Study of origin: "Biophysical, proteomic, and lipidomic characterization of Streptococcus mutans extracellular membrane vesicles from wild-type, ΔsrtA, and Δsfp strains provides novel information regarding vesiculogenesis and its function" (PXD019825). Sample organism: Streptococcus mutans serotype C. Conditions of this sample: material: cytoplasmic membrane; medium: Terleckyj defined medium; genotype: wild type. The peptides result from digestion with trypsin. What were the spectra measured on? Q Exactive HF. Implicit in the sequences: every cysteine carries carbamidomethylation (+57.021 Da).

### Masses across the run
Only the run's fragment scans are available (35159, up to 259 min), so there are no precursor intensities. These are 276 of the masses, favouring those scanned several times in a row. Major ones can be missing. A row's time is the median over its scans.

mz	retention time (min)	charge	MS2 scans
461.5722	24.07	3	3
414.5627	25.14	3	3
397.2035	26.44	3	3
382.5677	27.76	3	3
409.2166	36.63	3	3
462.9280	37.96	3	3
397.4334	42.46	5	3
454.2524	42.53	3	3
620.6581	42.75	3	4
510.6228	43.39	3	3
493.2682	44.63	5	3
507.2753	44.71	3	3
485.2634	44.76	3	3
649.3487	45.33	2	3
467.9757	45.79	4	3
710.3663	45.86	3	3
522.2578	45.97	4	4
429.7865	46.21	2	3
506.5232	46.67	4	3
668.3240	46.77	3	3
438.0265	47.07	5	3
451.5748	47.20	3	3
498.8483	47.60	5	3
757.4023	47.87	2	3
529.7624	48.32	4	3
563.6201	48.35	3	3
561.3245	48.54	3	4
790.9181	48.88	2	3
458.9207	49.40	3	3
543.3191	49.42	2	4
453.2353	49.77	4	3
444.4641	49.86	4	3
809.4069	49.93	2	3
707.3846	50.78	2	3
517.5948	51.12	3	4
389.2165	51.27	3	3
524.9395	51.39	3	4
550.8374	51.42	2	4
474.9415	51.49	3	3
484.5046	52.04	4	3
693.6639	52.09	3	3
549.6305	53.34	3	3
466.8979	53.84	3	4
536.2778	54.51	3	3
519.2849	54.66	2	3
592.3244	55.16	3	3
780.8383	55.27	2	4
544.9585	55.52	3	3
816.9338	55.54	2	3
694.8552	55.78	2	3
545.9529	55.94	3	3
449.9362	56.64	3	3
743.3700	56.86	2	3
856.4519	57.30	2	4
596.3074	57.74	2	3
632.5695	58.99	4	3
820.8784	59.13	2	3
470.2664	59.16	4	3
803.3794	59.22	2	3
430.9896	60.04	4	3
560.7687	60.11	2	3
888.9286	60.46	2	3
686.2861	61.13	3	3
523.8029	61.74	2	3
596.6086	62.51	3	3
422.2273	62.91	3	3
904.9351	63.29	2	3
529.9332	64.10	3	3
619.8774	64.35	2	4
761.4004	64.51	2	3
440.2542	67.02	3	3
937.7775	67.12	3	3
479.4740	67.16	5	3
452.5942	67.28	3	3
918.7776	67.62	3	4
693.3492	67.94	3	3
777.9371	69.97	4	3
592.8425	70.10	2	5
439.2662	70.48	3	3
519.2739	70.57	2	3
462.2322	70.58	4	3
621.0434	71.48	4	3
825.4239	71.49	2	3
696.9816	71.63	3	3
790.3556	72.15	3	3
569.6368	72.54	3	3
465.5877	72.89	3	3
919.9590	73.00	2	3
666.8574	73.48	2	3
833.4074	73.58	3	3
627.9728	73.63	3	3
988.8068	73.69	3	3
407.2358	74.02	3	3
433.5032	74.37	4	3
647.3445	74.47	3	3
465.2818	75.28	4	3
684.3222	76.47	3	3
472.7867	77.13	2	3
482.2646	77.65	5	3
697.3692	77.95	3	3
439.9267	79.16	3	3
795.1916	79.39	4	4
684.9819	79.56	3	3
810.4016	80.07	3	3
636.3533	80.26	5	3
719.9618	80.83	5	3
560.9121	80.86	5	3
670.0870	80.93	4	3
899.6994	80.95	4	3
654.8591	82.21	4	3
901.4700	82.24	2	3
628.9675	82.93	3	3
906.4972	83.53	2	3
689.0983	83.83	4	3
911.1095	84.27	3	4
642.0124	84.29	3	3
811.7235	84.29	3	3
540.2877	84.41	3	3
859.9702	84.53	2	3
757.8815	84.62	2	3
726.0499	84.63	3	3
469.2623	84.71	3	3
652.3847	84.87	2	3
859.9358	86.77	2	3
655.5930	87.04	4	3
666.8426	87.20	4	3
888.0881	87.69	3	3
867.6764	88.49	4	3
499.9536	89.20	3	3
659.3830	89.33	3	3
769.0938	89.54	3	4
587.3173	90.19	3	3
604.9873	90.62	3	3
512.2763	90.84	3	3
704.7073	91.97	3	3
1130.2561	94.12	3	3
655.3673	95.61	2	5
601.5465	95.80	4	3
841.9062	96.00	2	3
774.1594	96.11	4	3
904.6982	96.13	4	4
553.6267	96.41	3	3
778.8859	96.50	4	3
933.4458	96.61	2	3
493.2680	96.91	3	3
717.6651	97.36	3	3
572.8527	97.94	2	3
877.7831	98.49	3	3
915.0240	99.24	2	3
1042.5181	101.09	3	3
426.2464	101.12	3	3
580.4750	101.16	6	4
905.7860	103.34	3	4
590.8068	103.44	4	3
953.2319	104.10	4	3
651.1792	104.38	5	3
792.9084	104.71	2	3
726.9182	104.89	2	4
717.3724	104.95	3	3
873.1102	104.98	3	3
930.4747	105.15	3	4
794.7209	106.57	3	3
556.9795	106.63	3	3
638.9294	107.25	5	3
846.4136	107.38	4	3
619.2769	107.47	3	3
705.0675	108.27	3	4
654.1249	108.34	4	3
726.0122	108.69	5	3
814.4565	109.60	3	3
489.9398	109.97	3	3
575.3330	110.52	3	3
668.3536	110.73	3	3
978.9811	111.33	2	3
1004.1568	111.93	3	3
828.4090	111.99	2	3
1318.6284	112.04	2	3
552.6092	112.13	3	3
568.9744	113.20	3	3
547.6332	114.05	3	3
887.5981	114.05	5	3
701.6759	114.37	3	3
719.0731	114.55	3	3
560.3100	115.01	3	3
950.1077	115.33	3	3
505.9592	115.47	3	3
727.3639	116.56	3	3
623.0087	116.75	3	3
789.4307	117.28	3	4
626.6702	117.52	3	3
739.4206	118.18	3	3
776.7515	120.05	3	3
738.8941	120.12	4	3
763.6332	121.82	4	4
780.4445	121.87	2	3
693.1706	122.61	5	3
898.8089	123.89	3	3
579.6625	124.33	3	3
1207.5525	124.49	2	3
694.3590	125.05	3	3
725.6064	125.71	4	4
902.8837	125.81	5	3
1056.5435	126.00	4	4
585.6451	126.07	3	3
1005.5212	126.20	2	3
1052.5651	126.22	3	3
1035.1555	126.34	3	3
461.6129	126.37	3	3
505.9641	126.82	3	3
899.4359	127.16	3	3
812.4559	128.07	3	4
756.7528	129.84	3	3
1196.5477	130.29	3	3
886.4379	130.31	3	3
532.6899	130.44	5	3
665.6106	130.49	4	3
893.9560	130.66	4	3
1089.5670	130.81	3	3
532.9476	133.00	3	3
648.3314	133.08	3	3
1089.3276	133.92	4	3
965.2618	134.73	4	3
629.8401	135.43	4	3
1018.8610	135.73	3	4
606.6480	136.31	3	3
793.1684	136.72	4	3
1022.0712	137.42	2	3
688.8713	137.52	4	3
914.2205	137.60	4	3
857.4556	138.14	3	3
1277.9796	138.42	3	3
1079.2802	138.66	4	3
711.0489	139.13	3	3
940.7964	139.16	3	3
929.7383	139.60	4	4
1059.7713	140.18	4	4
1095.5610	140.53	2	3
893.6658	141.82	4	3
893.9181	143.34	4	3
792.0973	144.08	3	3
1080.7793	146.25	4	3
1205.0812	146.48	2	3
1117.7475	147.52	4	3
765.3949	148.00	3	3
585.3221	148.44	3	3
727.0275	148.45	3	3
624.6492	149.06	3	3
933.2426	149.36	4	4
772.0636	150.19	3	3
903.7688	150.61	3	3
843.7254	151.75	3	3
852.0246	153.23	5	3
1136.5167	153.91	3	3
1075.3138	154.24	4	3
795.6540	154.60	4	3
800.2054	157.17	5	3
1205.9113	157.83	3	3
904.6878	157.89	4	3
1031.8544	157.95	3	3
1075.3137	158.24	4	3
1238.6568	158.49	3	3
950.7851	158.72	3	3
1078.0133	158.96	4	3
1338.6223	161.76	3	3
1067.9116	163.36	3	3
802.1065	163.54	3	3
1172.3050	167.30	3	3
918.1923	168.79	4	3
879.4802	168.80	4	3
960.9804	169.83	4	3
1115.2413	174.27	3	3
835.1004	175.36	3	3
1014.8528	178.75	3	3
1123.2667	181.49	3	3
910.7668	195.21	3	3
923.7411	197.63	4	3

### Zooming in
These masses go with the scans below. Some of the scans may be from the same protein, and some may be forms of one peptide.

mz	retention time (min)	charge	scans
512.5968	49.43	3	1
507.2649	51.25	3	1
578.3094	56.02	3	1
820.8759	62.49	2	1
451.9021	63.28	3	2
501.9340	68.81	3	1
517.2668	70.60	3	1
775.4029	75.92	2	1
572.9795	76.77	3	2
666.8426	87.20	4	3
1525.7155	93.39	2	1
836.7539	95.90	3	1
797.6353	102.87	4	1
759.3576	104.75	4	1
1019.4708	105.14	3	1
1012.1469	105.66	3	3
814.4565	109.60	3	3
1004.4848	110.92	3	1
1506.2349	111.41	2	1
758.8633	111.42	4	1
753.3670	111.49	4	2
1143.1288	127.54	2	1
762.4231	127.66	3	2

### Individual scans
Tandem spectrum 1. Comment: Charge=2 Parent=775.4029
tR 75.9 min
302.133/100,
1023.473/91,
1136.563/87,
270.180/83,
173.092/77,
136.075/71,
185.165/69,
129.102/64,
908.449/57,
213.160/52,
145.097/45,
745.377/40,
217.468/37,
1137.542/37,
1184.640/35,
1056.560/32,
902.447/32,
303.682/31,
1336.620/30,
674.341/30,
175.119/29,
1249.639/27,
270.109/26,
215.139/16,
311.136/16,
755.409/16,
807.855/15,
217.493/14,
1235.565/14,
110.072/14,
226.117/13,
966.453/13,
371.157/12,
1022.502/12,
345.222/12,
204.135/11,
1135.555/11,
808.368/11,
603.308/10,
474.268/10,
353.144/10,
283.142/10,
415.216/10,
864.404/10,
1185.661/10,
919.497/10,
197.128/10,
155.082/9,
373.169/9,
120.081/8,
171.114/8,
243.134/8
Proposed peptides:
* TAEIINYAAEEGLR (90%)
Protein: NADP-dependent glyceraldehyde-3-phosphate dehydrogenase (gapN, Q59931)
Explained peaks:
- 302.133: b3
- 173.092: b2
- 136.075: Y immonium
- 908.449: y8
- 145.097: a2
- 745.377: y7
- 674.341: y6
- 175.119: y1
- 1022.502: y9
- 345.222: y3
- 1135.555: y10
- 603.308: y5
- 474.268: y4
- 415.216: b4
- 155.082: b2-H2O

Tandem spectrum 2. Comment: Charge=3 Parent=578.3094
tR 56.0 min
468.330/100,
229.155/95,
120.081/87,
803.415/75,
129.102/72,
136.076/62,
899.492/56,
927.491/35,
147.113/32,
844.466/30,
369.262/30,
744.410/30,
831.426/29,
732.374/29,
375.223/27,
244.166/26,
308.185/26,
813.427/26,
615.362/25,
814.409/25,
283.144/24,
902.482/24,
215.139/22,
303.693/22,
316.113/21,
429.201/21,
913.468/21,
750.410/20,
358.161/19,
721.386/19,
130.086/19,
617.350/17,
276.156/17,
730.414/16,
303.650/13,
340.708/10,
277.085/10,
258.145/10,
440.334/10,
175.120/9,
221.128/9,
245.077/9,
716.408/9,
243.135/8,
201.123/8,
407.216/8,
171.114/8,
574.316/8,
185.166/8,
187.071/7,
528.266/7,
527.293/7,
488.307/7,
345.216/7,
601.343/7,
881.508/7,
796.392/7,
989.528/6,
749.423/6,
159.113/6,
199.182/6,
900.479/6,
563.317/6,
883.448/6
Proposed peptides:
* RVLVM(+15.99)ESVADELVEK (99%)
Protein: NADP-dependent glyceraldehyde-3-phosphate dehydrogenase (gapN, Q59931)
Explained peaks:
- 468.330: b4
- 120.081: b2-NH3²⁺
- 803.415: y7
- 129.102: y1-H2O
- 147.113: y1
- 369.262: b3
- 744.410: b6
- 831.426: b7
- 732.374: y6
- 375.223: y3
- 308.185: b5²⁺
- 813.427: b7-H2O
- 615.362: b5
- 814.409: b7-NH3
- 902.482: y8
- 215.139: internal-EL-CO
- 316.113: internal-ADE
- 429.201: internal-ADEL
- 913.468: b8-NH3
- 358.161: internal-DEL
- 130.086: y1-NH3
- 617.350: y5
- 276.156: y2
- 277.085: internal-M(+15.99)E
- 258.145: y2-H2O
- 440.334: a4
- 245.077: internal-DE
- 716.408: a6
- 243.135: internal-EL
- 407.216: b7-H2O²⁺
- 171.114: internal-VA
- 187.071: internal-AD
- 488.307: y4
- 989.528: y9

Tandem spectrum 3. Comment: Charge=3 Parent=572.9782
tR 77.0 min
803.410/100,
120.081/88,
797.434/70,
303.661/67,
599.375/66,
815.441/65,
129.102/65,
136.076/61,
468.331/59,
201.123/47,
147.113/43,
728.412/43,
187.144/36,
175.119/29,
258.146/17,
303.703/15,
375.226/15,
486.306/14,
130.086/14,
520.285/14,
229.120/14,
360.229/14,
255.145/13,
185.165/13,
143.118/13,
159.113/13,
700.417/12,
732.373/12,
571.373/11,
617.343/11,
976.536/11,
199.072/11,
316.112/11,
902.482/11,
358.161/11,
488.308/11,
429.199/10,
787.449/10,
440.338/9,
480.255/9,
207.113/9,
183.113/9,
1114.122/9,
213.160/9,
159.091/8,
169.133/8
Against scan 2, this peptide measures about 15.99 Da lighter. Recurring here: that scan's b4, y1, y3, y4, y5, y6, y7 and y8. Shifted by that mass: scan 2's b5 to 599.375, b6 to 728.412, b7 to 815.441.
Proposed peptides:
* RVLVMESVADELVEK (99%)
Protein: NADP-dependent glyceraldehyde-3-phosphate dehydrogenase (gapN, Q59931)
Explained peaks:
- 803.410: y7
- 120.081: b2-NH3²⁺
- 797.434: b7-H2O
- 599.375: b5
- 815.441: b7
- 129.102: y1-H2O
- 468.331: b4
- 201.123: internal-VE-CO
- 147.113: y1
- 728.412: b6
- 258.146: y2-H2O
- 375.226: y3
- 130.086: y1-NH3
- 229.120: internal-VE
- 185.165: internal-VL-CO
- 700.417: a6
- 732.373: y6
- 571.373: a5
- 617.343: y5
- 316.112: internal-ADE
- 902.482: y8
- 358.161: internal-DEL
- 488.308: y4
- 429.199: internal-ADEL
- 787.449: a7
- 213.160: internal-VL

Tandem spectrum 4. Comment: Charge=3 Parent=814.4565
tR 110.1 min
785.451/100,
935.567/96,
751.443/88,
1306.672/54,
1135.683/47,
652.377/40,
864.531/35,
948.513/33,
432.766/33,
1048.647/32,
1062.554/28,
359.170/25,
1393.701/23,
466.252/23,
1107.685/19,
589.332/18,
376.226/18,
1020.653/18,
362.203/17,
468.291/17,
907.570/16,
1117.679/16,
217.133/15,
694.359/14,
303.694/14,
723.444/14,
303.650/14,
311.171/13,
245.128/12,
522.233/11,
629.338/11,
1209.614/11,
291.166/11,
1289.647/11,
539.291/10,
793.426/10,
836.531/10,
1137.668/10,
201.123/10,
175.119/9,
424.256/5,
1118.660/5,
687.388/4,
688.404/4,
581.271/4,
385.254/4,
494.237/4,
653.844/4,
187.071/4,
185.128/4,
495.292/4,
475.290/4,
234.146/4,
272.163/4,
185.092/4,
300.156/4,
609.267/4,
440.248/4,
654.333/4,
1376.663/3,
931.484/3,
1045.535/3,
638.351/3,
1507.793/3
Proposed peptides:
* REPVGLVLAISPFNYPVNLAGSK (99%)
Protein: NADP-dependent glyceraldehyde-3-phosphate dehydrogenase (gapN, Q59931)
Explained peaks:
- 785.451: y8
- 935.567: b9
- 751.443: b7
- 1306.672: y12
- 1135.683: b11
- 652.377: b6
- 864.531: b8
- 948.513: y9
- 432.766: b8²⁺
- 1048.647: b10
- 1062.554: y10
- 359.170: internal-PFN
- 1393.701: y13
- 466.252: y9-NH3²⁺
- 1107.685: a11
- 589.332: y6
- 376.226: b7²⁺
- 1020.653: a10
- 362.203: y4
- 468.291: b9²⁺
- 907.570: a9
- 1117.679: b11-H2O
- 217.133: internal-PF-CO
- 311.171: internal-PVN
- 245.128: internal-PF
- 522.233: internal-PFNY
- 1209.614: y11
- 291.166: y3
- 1289.647: y12-NH3
- 539.291: b5
- 836.531: a8
- 201.123: internal-IS
- 424.256: b8-NH3²⁺
- 1118.660: b11-NH3
- 688.404: y7
- 653.844: y12²⁺
- 185.128: internal-LA
- 495.292: internal-PVNLA
- 475.290: y5
- 234.146: y2
- 185.092: internal-SP
- 1376.663: y13-NH3
- 931.484: y9-NH3
- 1045.535: y10-NH3

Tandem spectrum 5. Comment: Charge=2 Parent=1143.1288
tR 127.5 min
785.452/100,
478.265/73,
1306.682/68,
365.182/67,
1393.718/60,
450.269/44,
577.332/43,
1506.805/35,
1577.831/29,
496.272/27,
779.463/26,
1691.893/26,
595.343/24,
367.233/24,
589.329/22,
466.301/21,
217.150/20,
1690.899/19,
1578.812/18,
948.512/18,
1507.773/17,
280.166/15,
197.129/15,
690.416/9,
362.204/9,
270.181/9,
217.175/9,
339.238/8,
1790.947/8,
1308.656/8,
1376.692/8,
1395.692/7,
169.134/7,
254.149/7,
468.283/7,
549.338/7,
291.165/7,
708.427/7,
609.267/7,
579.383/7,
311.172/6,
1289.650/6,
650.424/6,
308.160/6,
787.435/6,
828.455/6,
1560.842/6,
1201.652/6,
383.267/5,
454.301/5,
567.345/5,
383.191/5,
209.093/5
Compared with scan 4, this peptide measures about 156.10 Da lighter. Shared peaks include that scan's y3, y4, y6, y8, y9, y12 and y13. Shifted by that mass: scan 4's b5 to 383.191 (b4 here), b6 to 496.272 (b5 here), b7 to 595.343 (b6 here), b8 to 708.427 (b7 here), b9 to 779.463 (b8 here).
Proposed peptides:
* EPVGLVLAISPFNYPVNLAGSK (99%)
Protein: NADP-dependent glyceraldehyde-3-phosphate dehydrogenase (gapN, Q59931)
Explained peaks:
- 785.452: y8
- 478.265: b5-H2O
- 1306.682: y12
- 365.182: b4-H2O
- 1393.718: y13
- 577.332: b6-H2O
- 1506.805: y14
- 1577.831: y15
- 496.272: b5
- 779.463: b8
- 1691.893: y16 isotope
- 595.343: b6
- 367.233: internal-PVGL
- 589.329: y6
- 466.301: internal-PVGLV
- 1690.899: y16
- 948.512: y9
- 197.129: internal-PV
- 690.416: b7-H2O
- 362.204: y4
- 270.181: internal-VGL
- 1376.692: y13-NH3
- 169.134: internal-PV-CO
- 254.149: internal-PVG
- 468.283: a5
- 291.165: y3
- 708.427: b7
- 579.383: internal-PVGLVL
- 311.172: internal-PVN
- 1289.650: y12-NH3
- 308.160: b3-H2O
- 383.267: internal-GLVL
- 567.345: a6
- 383.191: b4
- 209.093: b2-H2O

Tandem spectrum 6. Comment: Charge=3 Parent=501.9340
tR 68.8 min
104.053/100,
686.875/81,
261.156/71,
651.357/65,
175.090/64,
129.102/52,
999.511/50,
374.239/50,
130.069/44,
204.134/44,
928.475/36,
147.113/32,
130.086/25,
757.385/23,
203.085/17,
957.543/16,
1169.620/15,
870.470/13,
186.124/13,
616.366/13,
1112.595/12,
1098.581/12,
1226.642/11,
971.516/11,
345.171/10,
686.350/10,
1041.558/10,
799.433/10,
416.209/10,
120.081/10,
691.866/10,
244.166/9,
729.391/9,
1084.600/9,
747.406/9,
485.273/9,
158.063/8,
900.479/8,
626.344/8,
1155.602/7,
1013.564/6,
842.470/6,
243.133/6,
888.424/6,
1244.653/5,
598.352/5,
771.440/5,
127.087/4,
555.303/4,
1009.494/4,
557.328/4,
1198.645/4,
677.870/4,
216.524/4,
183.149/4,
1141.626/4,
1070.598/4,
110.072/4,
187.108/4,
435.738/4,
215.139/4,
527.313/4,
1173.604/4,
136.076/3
Proposed peptides:
* MAGMRPIMLELGGK (99%)
Protein: NADP-dependent glyceraldehyde-3-phosphate dehydrogenase (gapN, Q59931)
Explained peaks:
- 104.053: M immonium
- 686.875: y13²⁺
- 261.156: y3
- 651.357: y12²⁺
- 175.090: a2
- 129.102: y1-H2O
- 374.239: y4
- 204.134: y2
- 147.113: y1
- 130.086: y1-NH3
- 757.385: b7
- 203.085: b2
- 957.543: y9
- 186.124: y2-H2O
- 616.366: y6
- 345.171: internal-GMR
- 416.209: internal-AGMR
- 729.391: y7-H2O
- 747.406: y7
- 485.273: y5-H2O
- 243.133: internal-LE
- 888.424: b8
- 598.352: y6-H2O
- 557.328: y10²⁺
- 677.870: y13-H2O²⁺
- 187.108: y2-NH3
- 215.139: internal-LE-CO

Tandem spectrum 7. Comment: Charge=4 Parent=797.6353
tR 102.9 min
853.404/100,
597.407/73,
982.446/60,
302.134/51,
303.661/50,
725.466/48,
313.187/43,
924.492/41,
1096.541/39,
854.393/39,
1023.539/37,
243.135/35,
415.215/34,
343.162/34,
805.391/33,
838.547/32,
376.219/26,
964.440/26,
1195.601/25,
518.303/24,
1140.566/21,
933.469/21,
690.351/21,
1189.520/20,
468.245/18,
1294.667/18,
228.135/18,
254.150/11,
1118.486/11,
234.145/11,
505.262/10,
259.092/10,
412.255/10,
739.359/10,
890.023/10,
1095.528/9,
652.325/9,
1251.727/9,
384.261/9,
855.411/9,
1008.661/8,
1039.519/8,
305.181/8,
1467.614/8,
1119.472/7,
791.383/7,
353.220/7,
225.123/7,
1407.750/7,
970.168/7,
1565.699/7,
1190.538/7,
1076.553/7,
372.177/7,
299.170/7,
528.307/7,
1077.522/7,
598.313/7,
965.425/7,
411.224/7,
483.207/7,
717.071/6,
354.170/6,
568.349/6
Proposed peptides:
* TAEIINYAAEEGLRM(+15.99)EGEVLEGGSFEAASK (90%)
Protein: NADP-dependent glyceraldehyde-3-phosphate dehydrogenase (gapN, Q59931)
Explained peaks:
- 853.404: y9
- 982.446: y10
- 302.134: b3
- 415.215: b4
- 376.219: y4
- 964.440: y10-H2O
- 234.145: y2
- 505.262: y5
- 739.359: y7
- 1095.528: y11
- 652.325: y6
- 305.181: y3
- 528.307: b5
- 1077.522: y11-H2O
- 965.425: y10-NH3
- 483.207: y10-NH3²⁺

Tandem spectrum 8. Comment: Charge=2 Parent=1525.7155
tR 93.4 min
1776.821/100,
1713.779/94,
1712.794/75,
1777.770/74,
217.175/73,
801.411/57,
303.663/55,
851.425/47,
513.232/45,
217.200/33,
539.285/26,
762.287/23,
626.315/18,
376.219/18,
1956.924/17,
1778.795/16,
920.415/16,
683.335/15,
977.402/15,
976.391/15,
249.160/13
Proposed peptides:
* IYEPASGAELGSVPAM(+15.99)STEEVDYVYASAK (60%)
Protein: NADP-dependent glyceraldehyde-3-phosphate dehydrogenase (gapN, Q59931), if the peptide is right
Explained peaks:
- 1776.821: y16
- 1712.794: y16-CH4SO
- 801.411: y7
- 513.232: internal-PASGAE
- 539.285: y5
- 376.219: y4
- 249.160: a2

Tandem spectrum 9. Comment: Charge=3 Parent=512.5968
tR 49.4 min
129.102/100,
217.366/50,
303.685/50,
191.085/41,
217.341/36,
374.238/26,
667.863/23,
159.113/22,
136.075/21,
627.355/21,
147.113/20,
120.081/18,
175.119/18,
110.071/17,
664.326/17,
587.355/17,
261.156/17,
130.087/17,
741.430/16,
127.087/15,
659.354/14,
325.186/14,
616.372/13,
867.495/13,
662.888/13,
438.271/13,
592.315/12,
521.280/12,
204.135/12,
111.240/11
Relative to scan 6, the neutral mass is about 31.99 Da heavier. The peaks in common include scan 6's y1, y2, y3, y4 and y6.
Proposed peptides:
* M(+15.99)AGMRPIM(+15.99)LELGGK (60%)
* M(+15.99)AGM(+15.99)RPIMLELGGK (25%)
The fragments leave the site open.
Protein: NADP-dependent glyceraldehyde-3-phosphate dehydrogenase (gapN, Q59931)
Explained peaks, taking the likeliest candidate:
- 129.102: y1-H2O
- 191.085: a2
- 374.238: y4
- 627.355: y12-CH4SO²⁺
- 147.113: y1
- 261.156: y3
- 130.087: y1-NH3
- 659.354: y12²⁺
- 616.372: y6
- 204.135: y2

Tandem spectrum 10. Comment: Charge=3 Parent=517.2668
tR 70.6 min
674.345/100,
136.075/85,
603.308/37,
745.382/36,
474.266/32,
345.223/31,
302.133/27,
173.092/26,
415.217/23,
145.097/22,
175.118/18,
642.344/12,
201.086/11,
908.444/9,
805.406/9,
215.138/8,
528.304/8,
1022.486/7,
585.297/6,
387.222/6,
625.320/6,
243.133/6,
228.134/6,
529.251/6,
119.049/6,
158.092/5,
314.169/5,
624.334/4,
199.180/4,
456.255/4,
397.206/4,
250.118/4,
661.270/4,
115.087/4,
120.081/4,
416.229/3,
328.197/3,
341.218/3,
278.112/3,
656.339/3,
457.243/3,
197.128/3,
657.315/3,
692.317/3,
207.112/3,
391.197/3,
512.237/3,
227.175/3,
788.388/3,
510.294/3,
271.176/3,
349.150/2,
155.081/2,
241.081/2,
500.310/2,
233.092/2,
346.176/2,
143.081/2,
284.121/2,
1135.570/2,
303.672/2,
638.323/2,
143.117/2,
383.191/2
The same neutral mass as scan 1, in a different charge state, but 5 min earlier. The peaks in common include scan 1's y3, y4, y5, y6, y7, y8, y9 and y10.
Proposed peptides:
* TAEIINYAAEEGLR (99%)
Protein: NADP-dependent glyceraldehyde-3-phosphate dehydrogenase (gapN, Q59931)
Explained peaks:
- 674.345: y6
- 136.075: Y immonium
- 603.308: y5
- 745.382: y7
- 474.266: y4
- 345.223: y3
- 302.133: b3
- 173.092: b2
- 415.217: b4
- 145.097: a2
- 175.118: y1
- 642.344: b6
- 201.086: internal-AE
- 908.444: y8
- 805.406: b7
- 215.138: internal-EI-CO
- 528.304: b5
- 1022.486: y9
- 585.297: y5-H2O
- 387.222: a4
- 625.320: b6-NH3
- 243.133: internal-EI
- 228.134: internal-IN
- 158.092: y1-NH3
- 314.169: internal-AEI
- 624.334: b6-H2O
- 199.180: internal-II-CO
- 456.255: y4-H2O
- 397.206: b4-H2O
- 250.118: internal-NY-CO
- 115.087: internal-AA-CO
- 328.197: y3-NH3
- 341.218: internal-IIN
- 278.112: internal-NY
- 656.339: y6-H2O
- 457.243: y4-NH3
- 657.315: y6-NH3
- 391.197: internal-INY
- 227.175: internal-II
- 510.294: b5-H2O
- 271.176: y2-NH3
- 349.150: internal-NYA
- 155.081: b2-H2O
- 500.310: a5
- 143.081: internal-AA
- 284.121: b3-H2O
- 1135.570: y10

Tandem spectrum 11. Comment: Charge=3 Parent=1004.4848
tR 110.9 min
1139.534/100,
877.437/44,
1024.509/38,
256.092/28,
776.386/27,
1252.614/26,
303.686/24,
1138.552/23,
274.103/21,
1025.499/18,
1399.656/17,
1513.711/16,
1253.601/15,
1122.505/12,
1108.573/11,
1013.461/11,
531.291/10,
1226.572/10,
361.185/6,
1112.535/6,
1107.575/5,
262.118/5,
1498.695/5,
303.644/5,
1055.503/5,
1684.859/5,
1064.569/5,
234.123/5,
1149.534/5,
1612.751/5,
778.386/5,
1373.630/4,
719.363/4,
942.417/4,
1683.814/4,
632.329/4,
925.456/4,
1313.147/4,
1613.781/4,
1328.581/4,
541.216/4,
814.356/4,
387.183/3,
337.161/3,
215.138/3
Proposed peptides:
* GSEIGDYIVEHQAVNFIN(+0.98)FTGSTGIGER (95%)
Protein: NADP-dependent glyceraldehyde-3-phosphate dehydrogenase (gapN, Q59931)
Explained peaks:
- 1139.534: y11
- 877.437: y9
- 1024.509: y10
- 256.092: b3-H2O
- 776.386: y8
- 1252.614: y12
- 274.103: b3
- 1399.656: b13
- 1513.711: y14
- 1122.505: y11-NH3
- 531.291: y5
- 361.185: y3
- 262.118: internal-NF
- 1498.695: b14
- 234.123: internal-NF-CO
- 1612.751: b15
- 719.363: y7
- 1683.814: y16
- 632.329: y6
- 1313.147: y24²⁺
- 541.216: b6-H2O
- 387.183: b4
- 337.161: internal-HQA

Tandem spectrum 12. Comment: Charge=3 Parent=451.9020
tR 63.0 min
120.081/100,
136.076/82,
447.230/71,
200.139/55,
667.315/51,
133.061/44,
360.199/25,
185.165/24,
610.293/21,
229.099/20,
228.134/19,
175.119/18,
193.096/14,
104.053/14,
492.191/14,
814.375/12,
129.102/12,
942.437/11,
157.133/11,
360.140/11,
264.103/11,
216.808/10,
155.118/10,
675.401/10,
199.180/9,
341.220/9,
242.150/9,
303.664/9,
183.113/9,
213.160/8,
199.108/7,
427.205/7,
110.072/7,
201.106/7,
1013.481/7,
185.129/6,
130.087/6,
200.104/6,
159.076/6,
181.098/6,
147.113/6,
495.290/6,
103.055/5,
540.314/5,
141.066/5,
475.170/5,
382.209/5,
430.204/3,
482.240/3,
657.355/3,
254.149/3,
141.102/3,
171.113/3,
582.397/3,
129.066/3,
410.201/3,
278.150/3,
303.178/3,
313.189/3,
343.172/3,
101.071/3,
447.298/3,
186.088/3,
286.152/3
Proposed peptides:
* NIIAGAFGYSGQR (99%)
Protein: NADP-dependent glyceraldehyde-3-phosphate dehydrogenase (gapN, Q59931)
Explained peaks:
- 120.081: F immonium
- 136.076: Y immonium
- 447.230: y4
- 200.139: a2
- 667.315: y6
- 360.199: y3
- 610.293: y5
- 228.134: b2
- 175.119: y1
- 942.437: y9
- 157.133: internal-IA-CO
- 341.220: b3
- 242.150: internal-IAG
- 1013.481: y10
- 185.129: internal-IA
- 200.104: internal-AGA
- 540.314: b6
- 430.204: y4-NH3
- 129.066: internal-AG
- 303.178: y2
- 313.189: internal-IAGA
- 343.172: y3-NH3
- 101.071: Q immonium
- 186.088: internal-GQ
- 286.152: y2-NH3

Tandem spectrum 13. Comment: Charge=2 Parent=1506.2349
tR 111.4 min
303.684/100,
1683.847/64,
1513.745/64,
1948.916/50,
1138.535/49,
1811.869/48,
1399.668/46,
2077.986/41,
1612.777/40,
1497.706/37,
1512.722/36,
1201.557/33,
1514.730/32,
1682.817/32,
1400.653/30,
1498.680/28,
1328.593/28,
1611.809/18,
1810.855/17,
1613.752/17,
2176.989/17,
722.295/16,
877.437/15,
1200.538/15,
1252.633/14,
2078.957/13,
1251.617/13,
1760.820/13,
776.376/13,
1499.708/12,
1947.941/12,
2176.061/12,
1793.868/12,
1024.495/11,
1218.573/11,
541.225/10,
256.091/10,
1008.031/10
Proposed peptides:
* GSEIGDYIVEHQAVNFINFTGSTGIGER selected as M+1 (85%)
* GSEIGDYIVEHQ(+0.98)AVNFINFTGSTGIGER (5%)
The 1 Da shift has two readings: isotope or deamidation.
Protein: NADP-dependent glyceraldehyde-3-phosphate dehydrogenase (gapN, Q59931)
Explained peaks, taking the likeliest candidate:
- 1138.535: y11
- 1811.869: y17 isotope
- 1612.777: b15
- 1512.722: y14
- 1682.817: y16
- 1498.680: b14
- 1328.593: b12
- 1611.809: y15
- 1810.855: y17
- 722.295: b7
- 877.437: y9
- 1200.538: b11
- 1251.617: y12
- 776.376: y8
- 1947.941: y18
- 2176.061: y20
- 1793.868: y17-NH3
- 1024.495: y10
- 541.225: b6-H2O
- 256.091: b3-H2O

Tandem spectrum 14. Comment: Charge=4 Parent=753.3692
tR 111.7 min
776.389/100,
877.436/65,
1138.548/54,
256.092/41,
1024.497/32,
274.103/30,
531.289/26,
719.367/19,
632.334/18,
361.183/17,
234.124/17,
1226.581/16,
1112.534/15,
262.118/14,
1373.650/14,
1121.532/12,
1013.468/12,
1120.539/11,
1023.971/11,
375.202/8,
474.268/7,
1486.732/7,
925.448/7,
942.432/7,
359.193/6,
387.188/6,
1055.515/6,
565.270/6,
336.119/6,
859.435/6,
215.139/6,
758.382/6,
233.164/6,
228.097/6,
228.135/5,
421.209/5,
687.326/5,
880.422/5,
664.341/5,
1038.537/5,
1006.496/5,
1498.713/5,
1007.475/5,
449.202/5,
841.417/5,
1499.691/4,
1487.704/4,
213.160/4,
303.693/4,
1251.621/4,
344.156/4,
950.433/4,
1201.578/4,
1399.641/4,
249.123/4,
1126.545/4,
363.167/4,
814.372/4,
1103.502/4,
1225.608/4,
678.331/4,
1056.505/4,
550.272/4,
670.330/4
Against scan 11, the neutral mass is about 0.98 Da lighter. Recurring here: scan 11's b14, y3, y5, y6, y7, y8, y9 and y10. Moved by the same mass: that scan's y11 to 1138.548, y12 to 1251.621.
Proposed peptides:
* GSEIGDYIVEHQAVNFINFTGSTGIGER (99%)
Protein: NADP-dependent glyceraldehyde-3-phosphate dehydrogenase (gapN, Q59931)
Explained peaks:
- 776.389: y8
- 877.436: y9
- 1138.548: y11
- 256.092: b3-H2O
- 1024.497: y10
- 274.103: b3
- 531.289: y5
- 719.367: y7
- 632.334: y6
- 361.183: y3
- 234.124: internal-NF-CO
- 262.118: internal-NF
- 1121.532: y11-NH3
- 1120.539: y11-H2O
- 375.202: internal-NFI
- 474.268: y4
- 359.193: a4
- 387.188: b4
- 336.119: internal-GDY
- 859.435: y9-H2O
- 758.382: y8-H2O
- 228.135: internal-IN
- 880.422: b16²⁺
- 1006.496: y10-H2O
- 1498.713: b14
- 1007.475: y10-NH3
- 449.202: internal-IGDY
- 213.160: internal-IV
- 1251.621: y12
- 344.156: y3-NH3
- 1399.641: b13
- 249.123: internal-FT
- 363.167: internal-NFT

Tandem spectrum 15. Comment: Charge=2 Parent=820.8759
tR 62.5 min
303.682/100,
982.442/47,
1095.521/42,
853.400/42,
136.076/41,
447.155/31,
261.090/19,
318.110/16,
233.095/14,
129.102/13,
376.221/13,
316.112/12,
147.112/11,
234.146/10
Against scan 7, the neutral mass is about 1546.77 Da lighter. The peaks in common include that scan's y2, y4, y9, y10 and y11.
Proposed peptides:
* MEGEVLEGGSFEAASK (99%)
Protein: NADP-dependent glyceraldehyde-3-phosphate dehydrogenase (gapN, Q59931)
Explained peaks:
- 982.442: y10
- 1095.521: y11
- 853.400: y9
- 447.155: b4
- 261.090: b2
- 318.110: b3
- 233.095: a2
- 129.102: y1-H2O
- 376.221: y4
- 316.112: internal-EGE
- 147.112: y1
- 234.146: y2

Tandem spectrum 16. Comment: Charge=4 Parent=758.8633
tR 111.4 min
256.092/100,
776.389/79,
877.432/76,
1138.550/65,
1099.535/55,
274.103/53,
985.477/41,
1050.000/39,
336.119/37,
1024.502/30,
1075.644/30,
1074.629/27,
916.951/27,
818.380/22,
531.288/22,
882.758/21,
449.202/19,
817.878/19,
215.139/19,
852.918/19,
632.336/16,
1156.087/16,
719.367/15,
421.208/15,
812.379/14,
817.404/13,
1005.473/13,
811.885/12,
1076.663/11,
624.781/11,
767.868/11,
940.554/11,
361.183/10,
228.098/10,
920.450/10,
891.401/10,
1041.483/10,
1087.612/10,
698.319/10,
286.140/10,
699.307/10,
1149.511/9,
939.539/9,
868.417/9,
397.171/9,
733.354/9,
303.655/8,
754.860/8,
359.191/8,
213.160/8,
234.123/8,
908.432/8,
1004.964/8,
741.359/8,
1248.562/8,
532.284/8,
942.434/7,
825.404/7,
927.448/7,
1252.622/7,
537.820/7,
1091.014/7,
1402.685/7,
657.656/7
Proposed peptides: unassigned

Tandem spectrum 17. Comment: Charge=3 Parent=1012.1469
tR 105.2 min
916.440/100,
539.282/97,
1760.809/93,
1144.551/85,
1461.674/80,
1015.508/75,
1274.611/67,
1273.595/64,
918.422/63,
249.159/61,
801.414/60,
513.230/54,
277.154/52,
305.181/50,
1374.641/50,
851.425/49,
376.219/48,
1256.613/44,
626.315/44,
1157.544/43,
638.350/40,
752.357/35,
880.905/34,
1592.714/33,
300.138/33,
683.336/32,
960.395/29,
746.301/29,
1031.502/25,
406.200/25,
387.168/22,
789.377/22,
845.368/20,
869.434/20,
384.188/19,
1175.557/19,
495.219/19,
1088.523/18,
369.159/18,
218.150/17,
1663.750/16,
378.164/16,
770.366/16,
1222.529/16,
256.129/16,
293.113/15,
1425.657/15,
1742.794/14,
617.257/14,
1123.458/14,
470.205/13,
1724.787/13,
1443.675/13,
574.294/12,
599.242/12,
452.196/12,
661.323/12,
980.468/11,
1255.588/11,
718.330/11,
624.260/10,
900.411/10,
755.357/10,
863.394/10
Proposed peptides:
* IYEPASGAELGSVPAMSTEEVDYVYASAK (99%)
Protein: NADP-dependent glyceraldehyde-3-phosphate dehydrogenase (gapN, Q59931)
Explained peaks:
- 916.440: y8
- 539.282: y5
- 1760.809: y16
- 1144.551: y10
- 1461.674: y13
- 1015.508: y9
- 1273.595: y11
- 918.422: b9
- 249.159: a2
- 801.414: y7
- 513.230: internal-PASGAE
- 277.154: b2
- 305.181: y3
- 1374.641: y12
- 376.219: y4
- 1256.613: b13-H2O
- 1157.544: b12-H2O
- 638.350: y6
- 880.905: y16²⁺
- 1592.714: y14
- 300.138: internal-PAM
- 1031.502: b10
- 406.200: b3
- 387.168: internal-PAMS
- 789.377: b8
- 384.188: internal-PASGA
- 1175.557: b12
- 1088.523: b11
- 218.150: y2
- 1663.750: y15
- 378.164: internal-VDY
- 256.129: internal-PAS
- 293.113: internal-YE
- 1742.794: y16-H2O
- 617.257: internal-PAMSTE
- 1443.675: y13-H2O
- 661.323: b6
- 1255.588: y11-H2O
- 900.411: b9-H2O

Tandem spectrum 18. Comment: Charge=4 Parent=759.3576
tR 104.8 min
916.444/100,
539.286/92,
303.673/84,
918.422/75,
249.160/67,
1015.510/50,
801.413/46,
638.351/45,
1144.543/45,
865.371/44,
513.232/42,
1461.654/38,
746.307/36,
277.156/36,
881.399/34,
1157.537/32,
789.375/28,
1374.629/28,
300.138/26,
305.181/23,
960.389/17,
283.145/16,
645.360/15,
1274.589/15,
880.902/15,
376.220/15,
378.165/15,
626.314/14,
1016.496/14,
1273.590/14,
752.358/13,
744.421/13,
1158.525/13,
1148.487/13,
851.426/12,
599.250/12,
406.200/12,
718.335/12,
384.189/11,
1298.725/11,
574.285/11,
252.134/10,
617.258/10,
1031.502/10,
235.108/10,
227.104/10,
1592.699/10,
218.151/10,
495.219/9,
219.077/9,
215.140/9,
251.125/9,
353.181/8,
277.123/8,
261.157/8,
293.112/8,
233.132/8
The same neutral mass as scan 17, at another charge and at about the same time. Shared peaks include that scan's y8, y9, y10, y11, y12, y13, y14 and y16²⁺.
Proposed peptides:
* IYEPASGAELGSVPAMSTEEVDYVYASAK (90%)
Protein: NADP-dependent glyceraldehyde-3-phosphate dehydrogenase (gapN, Q59931)
Explained peaks:
- 916.444: y8
- 539.286: y5
- 918.422: b9
- 249.160: a2
- 1015.510: y9
- 801.413: y7
- 638.351: y6
- 1144.543: y10
- 513.232: internal-PASGAE
- 1461.654: y13
- 277.156: b2
- 1157.537: b12-H2O
- 789.375: b8
- 1374.629: y12
- 300.138: internal-PAM
- 305.181: y3
- 1274.589: y11 isotope
- 880.902: y16²⁺
- 376.220: y4
- 378.165: internal-VDY
- 1273.590: y11
- 406.200: b3
- 718.335: b7
- 384.189: internal-PASGA
- 574.285: b5
- 617.258: internal-PAMSTE
- 1031.502: b10
- 235.108: internal-YA
- 227.104: internal-EP
- 1592.699: y14
- 218.151: y2
- 293.112: internal-YE

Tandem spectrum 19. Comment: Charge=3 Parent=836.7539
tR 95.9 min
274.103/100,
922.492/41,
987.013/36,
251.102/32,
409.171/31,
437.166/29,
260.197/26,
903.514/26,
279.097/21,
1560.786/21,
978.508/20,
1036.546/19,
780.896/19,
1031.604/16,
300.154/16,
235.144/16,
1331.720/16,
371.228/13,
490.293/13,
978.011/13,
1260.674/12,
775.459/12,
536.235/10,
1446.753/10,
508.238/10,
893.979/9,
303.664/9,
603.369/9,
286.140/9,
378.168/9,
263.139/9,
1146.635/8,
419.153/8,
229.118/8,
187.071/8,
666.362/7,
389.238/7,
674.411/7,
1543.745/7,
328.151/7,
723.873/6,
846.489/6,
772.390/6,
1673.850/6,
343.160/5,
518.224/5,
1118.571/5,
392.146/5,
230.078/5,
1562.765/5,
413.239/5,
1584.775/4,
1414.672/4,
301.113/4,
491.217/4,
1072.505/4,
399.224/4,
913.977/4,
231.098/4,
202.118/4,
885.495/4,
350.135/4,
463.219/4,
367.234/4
Proposed peptides:
* SADYVEGLINDANDKGATALTEIK (99%)
Protein: a variant or close relative of NADP-dependent glyceraldehyde-3-phosphate dehydrogenase (gapN, Q59931)
Explained peaks:
- 274.103: b3
- 922.492: y18²⁺
- 987.013: y19²⁺
- 251.102: internal-DY-CO
- 409.171: a4
- 437.166: b4
- 260.197: y2
- 903.514: y9
- 279.097: internal-DY
- 1560.786: y15
- 978.508: y19-NH3²⁺
- 1036.546: y20²⁺
- 780.896: y15²⁺
- 1031.604: y10
- 300.154: internal-EGL
- 235.144: internal-YV-CO
- 1331.720: y13
- 371.228: y3-H2O
- 978.011: y19-H2O²⁺
- 1260.674: y12
- 775.459: y7
- 536.235: b5
- 1446.753: y14
- 508.238: a5
- 893.979: y17²⁺
- 603.369: y5
- 286.140: internal-VEG
- 378.168: internal-DYV
- 263.139: internal-YV
- 1146.635: y11
- 419.153: b4-H2O
- 229.118: internal-VE
- 187.071: internal-AD
- 666.362: y13²⁺
- 389.238: y3
- 674.411: y6
- 1543.745: y15-NH3
- 723.873: y14²⁺
- 846.489: y8
- 772.390: y15-NH3²⁺
- 343.160: internal-IND
- 518.224: b5-H2O
- 230.078: internal-ND
- 413.239: internal-EGLI
- 301.113: internal-NDA
- 399.224: internal-VEGL
- 913.977: y18-NH3²⁺
- 231.098: internal-TE
- 885.495: y9-H2O
- 350.135: internal-ADY

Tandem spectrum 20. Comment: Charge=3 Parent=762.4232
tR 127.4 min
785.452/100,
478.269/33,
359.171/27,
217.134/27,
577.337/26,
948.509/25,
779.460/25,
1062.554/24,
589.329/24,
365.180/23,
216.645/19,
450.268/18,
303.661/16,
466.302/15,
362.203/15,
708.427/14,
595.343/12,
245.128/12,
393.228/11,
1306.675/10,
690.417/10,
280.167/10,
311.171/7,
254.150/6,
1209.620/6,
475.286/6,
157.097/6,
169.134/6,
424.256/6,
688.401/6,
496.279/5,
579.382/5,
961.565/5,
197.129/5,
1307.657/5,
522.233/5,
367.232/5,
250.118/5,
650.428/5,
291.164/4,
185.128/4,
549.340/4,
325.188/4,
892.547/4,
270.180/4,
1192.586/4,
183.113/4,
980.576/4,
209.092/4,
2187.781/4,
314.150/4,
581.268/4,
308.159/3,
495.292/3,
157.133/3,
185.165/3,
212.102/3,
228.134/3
The same neutral mass as scan 5, at another charge and at about the same time. Recurring here: that scan's b7, b8, y3, y4, y6, y8, y9 and y12.
Proposed peptides:
* EPVGLVLAISPFNYPVNLAGSK (99%)
Protein: NADP-dependent glyceraldehyde-3-phosphate dehydrogenase (gapN, Q59931)
Explained peaks:
- 785.452: y8
- 478.269: b5-H2O
- 359.171: internal-PFN
- 217.134: internal-PF-CO
- 577.337: b6-H2O
- 948.509: y9
- 779.460: b8
- 1062.554: y10
- 589.329: y6
- 365.180: b4-H2O
- 466.302: internal-PVGLV
- 362.203: y4
- 708.427: b7
- 595.343: b6
- 245.128: internal-PF
- 393.228: y8²⁺
- 1306.675: y12
- 690.417: b7-H2O
- 311.171: internal-PVN
- 254.150: internal-PVG
- 1209.620: y11
- 475.286: y5
- 157.097: internal-VG
- 169.134: internal-PV-CO
- 424.256: internal-PVNL
- 688.401: y7
- 496.279: b5
- 579.382: internal-PVGLVL
- 961.565: b10-H2O
- 197.129: internal-PV
- 522.233: internal-PFNY
- 367.232: internal-PVGL
- 291.164: y3
- 185.128: internal-LA
- 892.547: b9
- 270.180: internal-VGL
- 1192.586: y11-NH3
- 209.092: b2-H2O
- 308.159: b3-H2O
- 495.292: internal-PVNLA
- 157.133: internal-LA-CO
- 228.134: internal-NL

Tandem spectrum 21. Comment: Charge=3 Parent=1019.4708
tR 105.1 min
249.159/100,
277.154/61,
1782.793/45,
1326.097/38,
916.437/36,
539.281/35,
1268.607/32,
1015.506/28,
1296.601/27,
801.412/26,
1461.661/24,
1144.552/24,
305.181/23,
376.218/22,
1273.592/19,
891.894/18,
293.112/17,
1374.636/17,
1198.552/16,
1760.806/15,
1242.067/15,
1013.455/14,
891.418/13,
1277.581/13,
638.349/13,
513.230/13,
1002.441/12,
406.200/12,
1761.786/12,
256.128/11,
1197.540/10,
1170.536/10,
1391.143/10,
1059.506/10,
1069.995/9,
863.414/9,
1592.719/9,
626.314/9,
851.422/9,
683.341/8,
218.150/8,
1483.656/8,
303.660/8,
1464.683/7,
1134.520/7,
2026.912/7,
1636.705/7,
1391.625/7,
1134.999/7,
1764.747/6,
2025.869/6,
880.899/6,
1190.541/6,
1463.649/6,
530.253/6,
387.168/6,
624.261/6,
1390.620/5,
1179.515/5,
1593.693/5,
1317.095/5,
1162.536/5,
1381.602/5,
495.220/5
Proposed peptides: unknown

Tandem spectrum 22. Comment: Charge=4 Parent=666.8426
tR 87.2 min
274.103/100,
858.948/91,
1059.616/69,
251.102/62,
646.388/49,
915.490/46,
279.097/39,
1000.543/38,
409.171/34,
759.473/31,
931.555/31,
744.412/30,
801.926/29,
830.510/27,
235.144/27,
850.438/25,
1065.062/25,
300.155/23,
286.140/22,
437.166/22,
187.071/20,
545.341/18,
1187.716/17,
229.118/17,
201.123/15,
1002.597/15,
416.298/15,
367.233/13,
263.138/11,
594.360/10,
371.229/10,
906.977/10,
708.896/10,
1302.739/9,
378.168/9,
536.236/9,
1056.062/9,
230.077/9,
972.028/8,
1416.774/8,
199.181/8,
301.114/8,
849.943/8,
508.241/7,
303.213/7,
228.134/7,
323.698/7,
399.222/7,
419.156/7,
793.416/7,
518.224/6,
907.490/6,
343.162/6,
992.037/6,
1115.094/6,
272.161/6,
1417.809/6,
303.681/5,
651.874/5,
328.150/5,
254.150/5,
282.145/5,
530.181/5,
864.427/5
Against scan 19, the neutral mass is about 156.10 Da heavier. Recurring here: that scan's b3, b4 and b5. Moved by the same mass: scan 19's y2 to 416.298 (y3 here), y3 to 545.341 (y4 here), y5 to 759.473 (y6 here), y6 to 830.510 (y7 here), y7 to 931.555 (y8 here).
Proposed peptides:
* SADYVEGLINDANDKGATALTEIKR (99%)
Protein: a variant or close relative of NADP-dependent glyceraldehyde-3-phosphate dehydrogenase (gapN, Q59931)
Explained peaks:
- 274.103: b3
- 858.948: y16²⁺
- 1059.616: y10
- 251.102: internal-DY-CO
- 646.388: y5
- 915.490: y17²⁺
- 279.097: internal-DY
- 1000.543: y19²⁺
- 409.171: a4
- 759.473: y6
- 931.555: y8
- 744.412: y14²⁺
- 801.926: y15²⁺
- 830.510: y7
- 235.144: internal-YV-CO
- 850.438: y16-NH3²⁺
- 1065.062: y20²⁺
- 300.155: internal-EGL
- 286.140: internal-VEG
- 437.166: b4
- 187.071: internal-AD
- 545.341: y4
- 1187.716: y11
- 229.118: internal-VE
- 201.123: internal-VE-CO
- 1002.597: y9
- 416.298: y3
- 263.138: internal-YV
- 594.360: y11²⁺
- 371.229: internal-EIK
- 906.977: y17-NH3²⁺
- 708.896: y13²⁺
- 1302.739: y12
- 378.168: internal-DYV
- 536.236: b5
- 1056.062: y20-H2O²⁺
- 230.077: internal-ND
- 972.028: y18²⁺
- 1416.774: y13
- 301.114: internal-NDA
- 849.943: y16-H2O²⁺
- 508.241: a5
- 303.213: y2
- 228.134: internal-IN
- 323.698: y5²⁺
- 399.222: internal-VEGL
- 419.156: b4-H2O
- 793.416: y15-NH3²⁺
- 518.224: b5-H2O
- 343.162: internal-IND
- 992.037: y19-NH3²⁺
- 651.874: y12²⁺
- 282.145: internal-EGL-H2O

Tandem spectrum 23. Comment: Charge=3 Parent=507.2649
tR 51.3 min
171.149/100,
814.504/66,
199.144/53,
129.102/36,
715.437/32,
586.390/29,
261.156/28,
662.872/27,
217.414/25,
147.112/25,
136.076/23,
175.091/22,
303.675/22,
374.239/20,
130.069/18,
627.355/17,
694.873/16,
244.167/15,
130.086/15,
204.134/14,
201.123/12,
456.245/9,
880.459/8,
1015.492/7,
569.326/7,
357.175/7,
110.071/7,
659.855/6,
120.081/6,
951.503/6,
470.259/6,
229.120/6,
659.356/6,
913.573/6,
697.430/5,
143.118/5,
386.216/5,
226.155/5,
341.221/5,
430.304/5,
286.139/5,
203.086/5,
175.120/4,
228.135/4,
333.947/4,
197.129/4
Compared with scan 6, the neutral mass is about 15.99 Da heavier. The peaks in common include that scan's b2, y1, y2, y3 and y4. Moved by the same mass, divided by the ion's charge: scan 6's y12²⁺ to 659.356, y13²⁺ to 694.873.
Proposed peptides:
* MAGMRPIM(+15.99)LELGGK (65%)
* MAGM(+15.99)RPIMLELGGK (25%)
The fragments leave the site open.
Protein: NADP-dependent glyceraldehyde-3-phosphate dehydrogenase (gapN, Q59931)
Explained peaks, taking the likeliest candidate:
- 129.102: y1-H2O
- 261.156: y3
- 662.872: y13-CH4SO²⁺
- 147.112: y1
- 175.091: a2
- 374.239: y4
- 627.355: y12-CH4SO²⁺
- 694.873: y13²⁺
- 130.086: y1-NH3
- 204.134: y2
- 659.855: y12²⁺ isotope
- 659.356: y12²⁺
- 203.086: b2
Probably mixed in: VVVEGVAIVK (2+, m/z 506.82): b2 199.144, y4 430.304, y6 586.390, y7 715.437, y8 814.504, y9 913.573

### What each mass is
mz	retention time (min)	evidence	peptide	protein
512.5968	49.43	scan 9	M(+15.99)AGMRPIM(+15.99)LELGGK (site uncertain)	gapN
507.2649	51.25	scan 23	MAGMRPIM(+15.99)LELGGK (site uncertain)	gapN
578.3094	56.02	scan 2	RVLVM(+15.99)ESVADELVEK	gapN
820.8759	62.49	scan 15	MEGEVLEGGSFEAASK	gapN
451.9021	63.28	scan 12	NIIAGAFGYSGQR	gapN
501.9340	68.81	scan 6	MAGMRPIMLELGGK	gapN
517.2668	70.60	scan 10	TAEIINYAAEEGLR	gapN
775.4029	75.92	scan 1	TAEIINYAAEEGLR	gapN
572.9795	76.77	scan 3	RVLVMESVADELVEK	gapN
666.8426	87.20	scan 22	SADYVEGLINDANDKGATALTEIKR	a variant or close relative of gapN
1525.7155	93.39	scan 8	IYEPASGAELGSVPAM(+15.99)STEEVDYVYASAK (uncertain)	gapN, if the peptide is right
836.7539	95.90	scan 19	SADYVEGLINDANDKGATALTEIK	a variant or close relative of gapN
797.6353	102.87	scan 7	TAEIINYAAEEGLRM(+15.99)EGEVLEGGSFEAASK	gapN
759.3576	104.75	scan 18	IYEPASGAELGSVPAMSTEEVDYVYASAK	gapN
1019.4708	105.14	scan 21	unassigned	-
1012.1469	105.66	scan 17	IYEPASGAELGSVPAMSTEEVDYVYASAK	gapN
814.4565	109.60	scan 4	REPVGLVLAISPFNYPVNLAGSK	gapN
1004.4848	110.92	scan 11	GSEIGDYIVEHQAVNFIN(+0.98)FTGSTGIGER	gapN
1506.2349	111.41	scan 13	GSEIGDYIVEHQAVNFINFTGSTGIGER selected as M+1	gapN
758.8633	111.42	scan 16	unassigned	-
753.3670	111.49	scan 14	GSEIGDYIVEHQAVNFINFTGSTGIGER	gapN
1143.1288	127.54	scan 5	EPVGLVLAISPFNYPVNLAGSK	gapN
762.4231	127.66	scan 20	EPVGLVLAISPFNYPVNLAGSK	gapN

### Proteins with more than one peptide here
- Scans 1, 2, 3, 4, 5, 6, 7, 9, 10, 11, 12, 13, 14, 15, 17, 18, 19, 20, 22 and 23: 12 peptides of NADP-dependent glyceraldehyde-3-phosphate dehydrogenase (gapN, Q59931) or of its close relatives. Scan 8 may belong here too.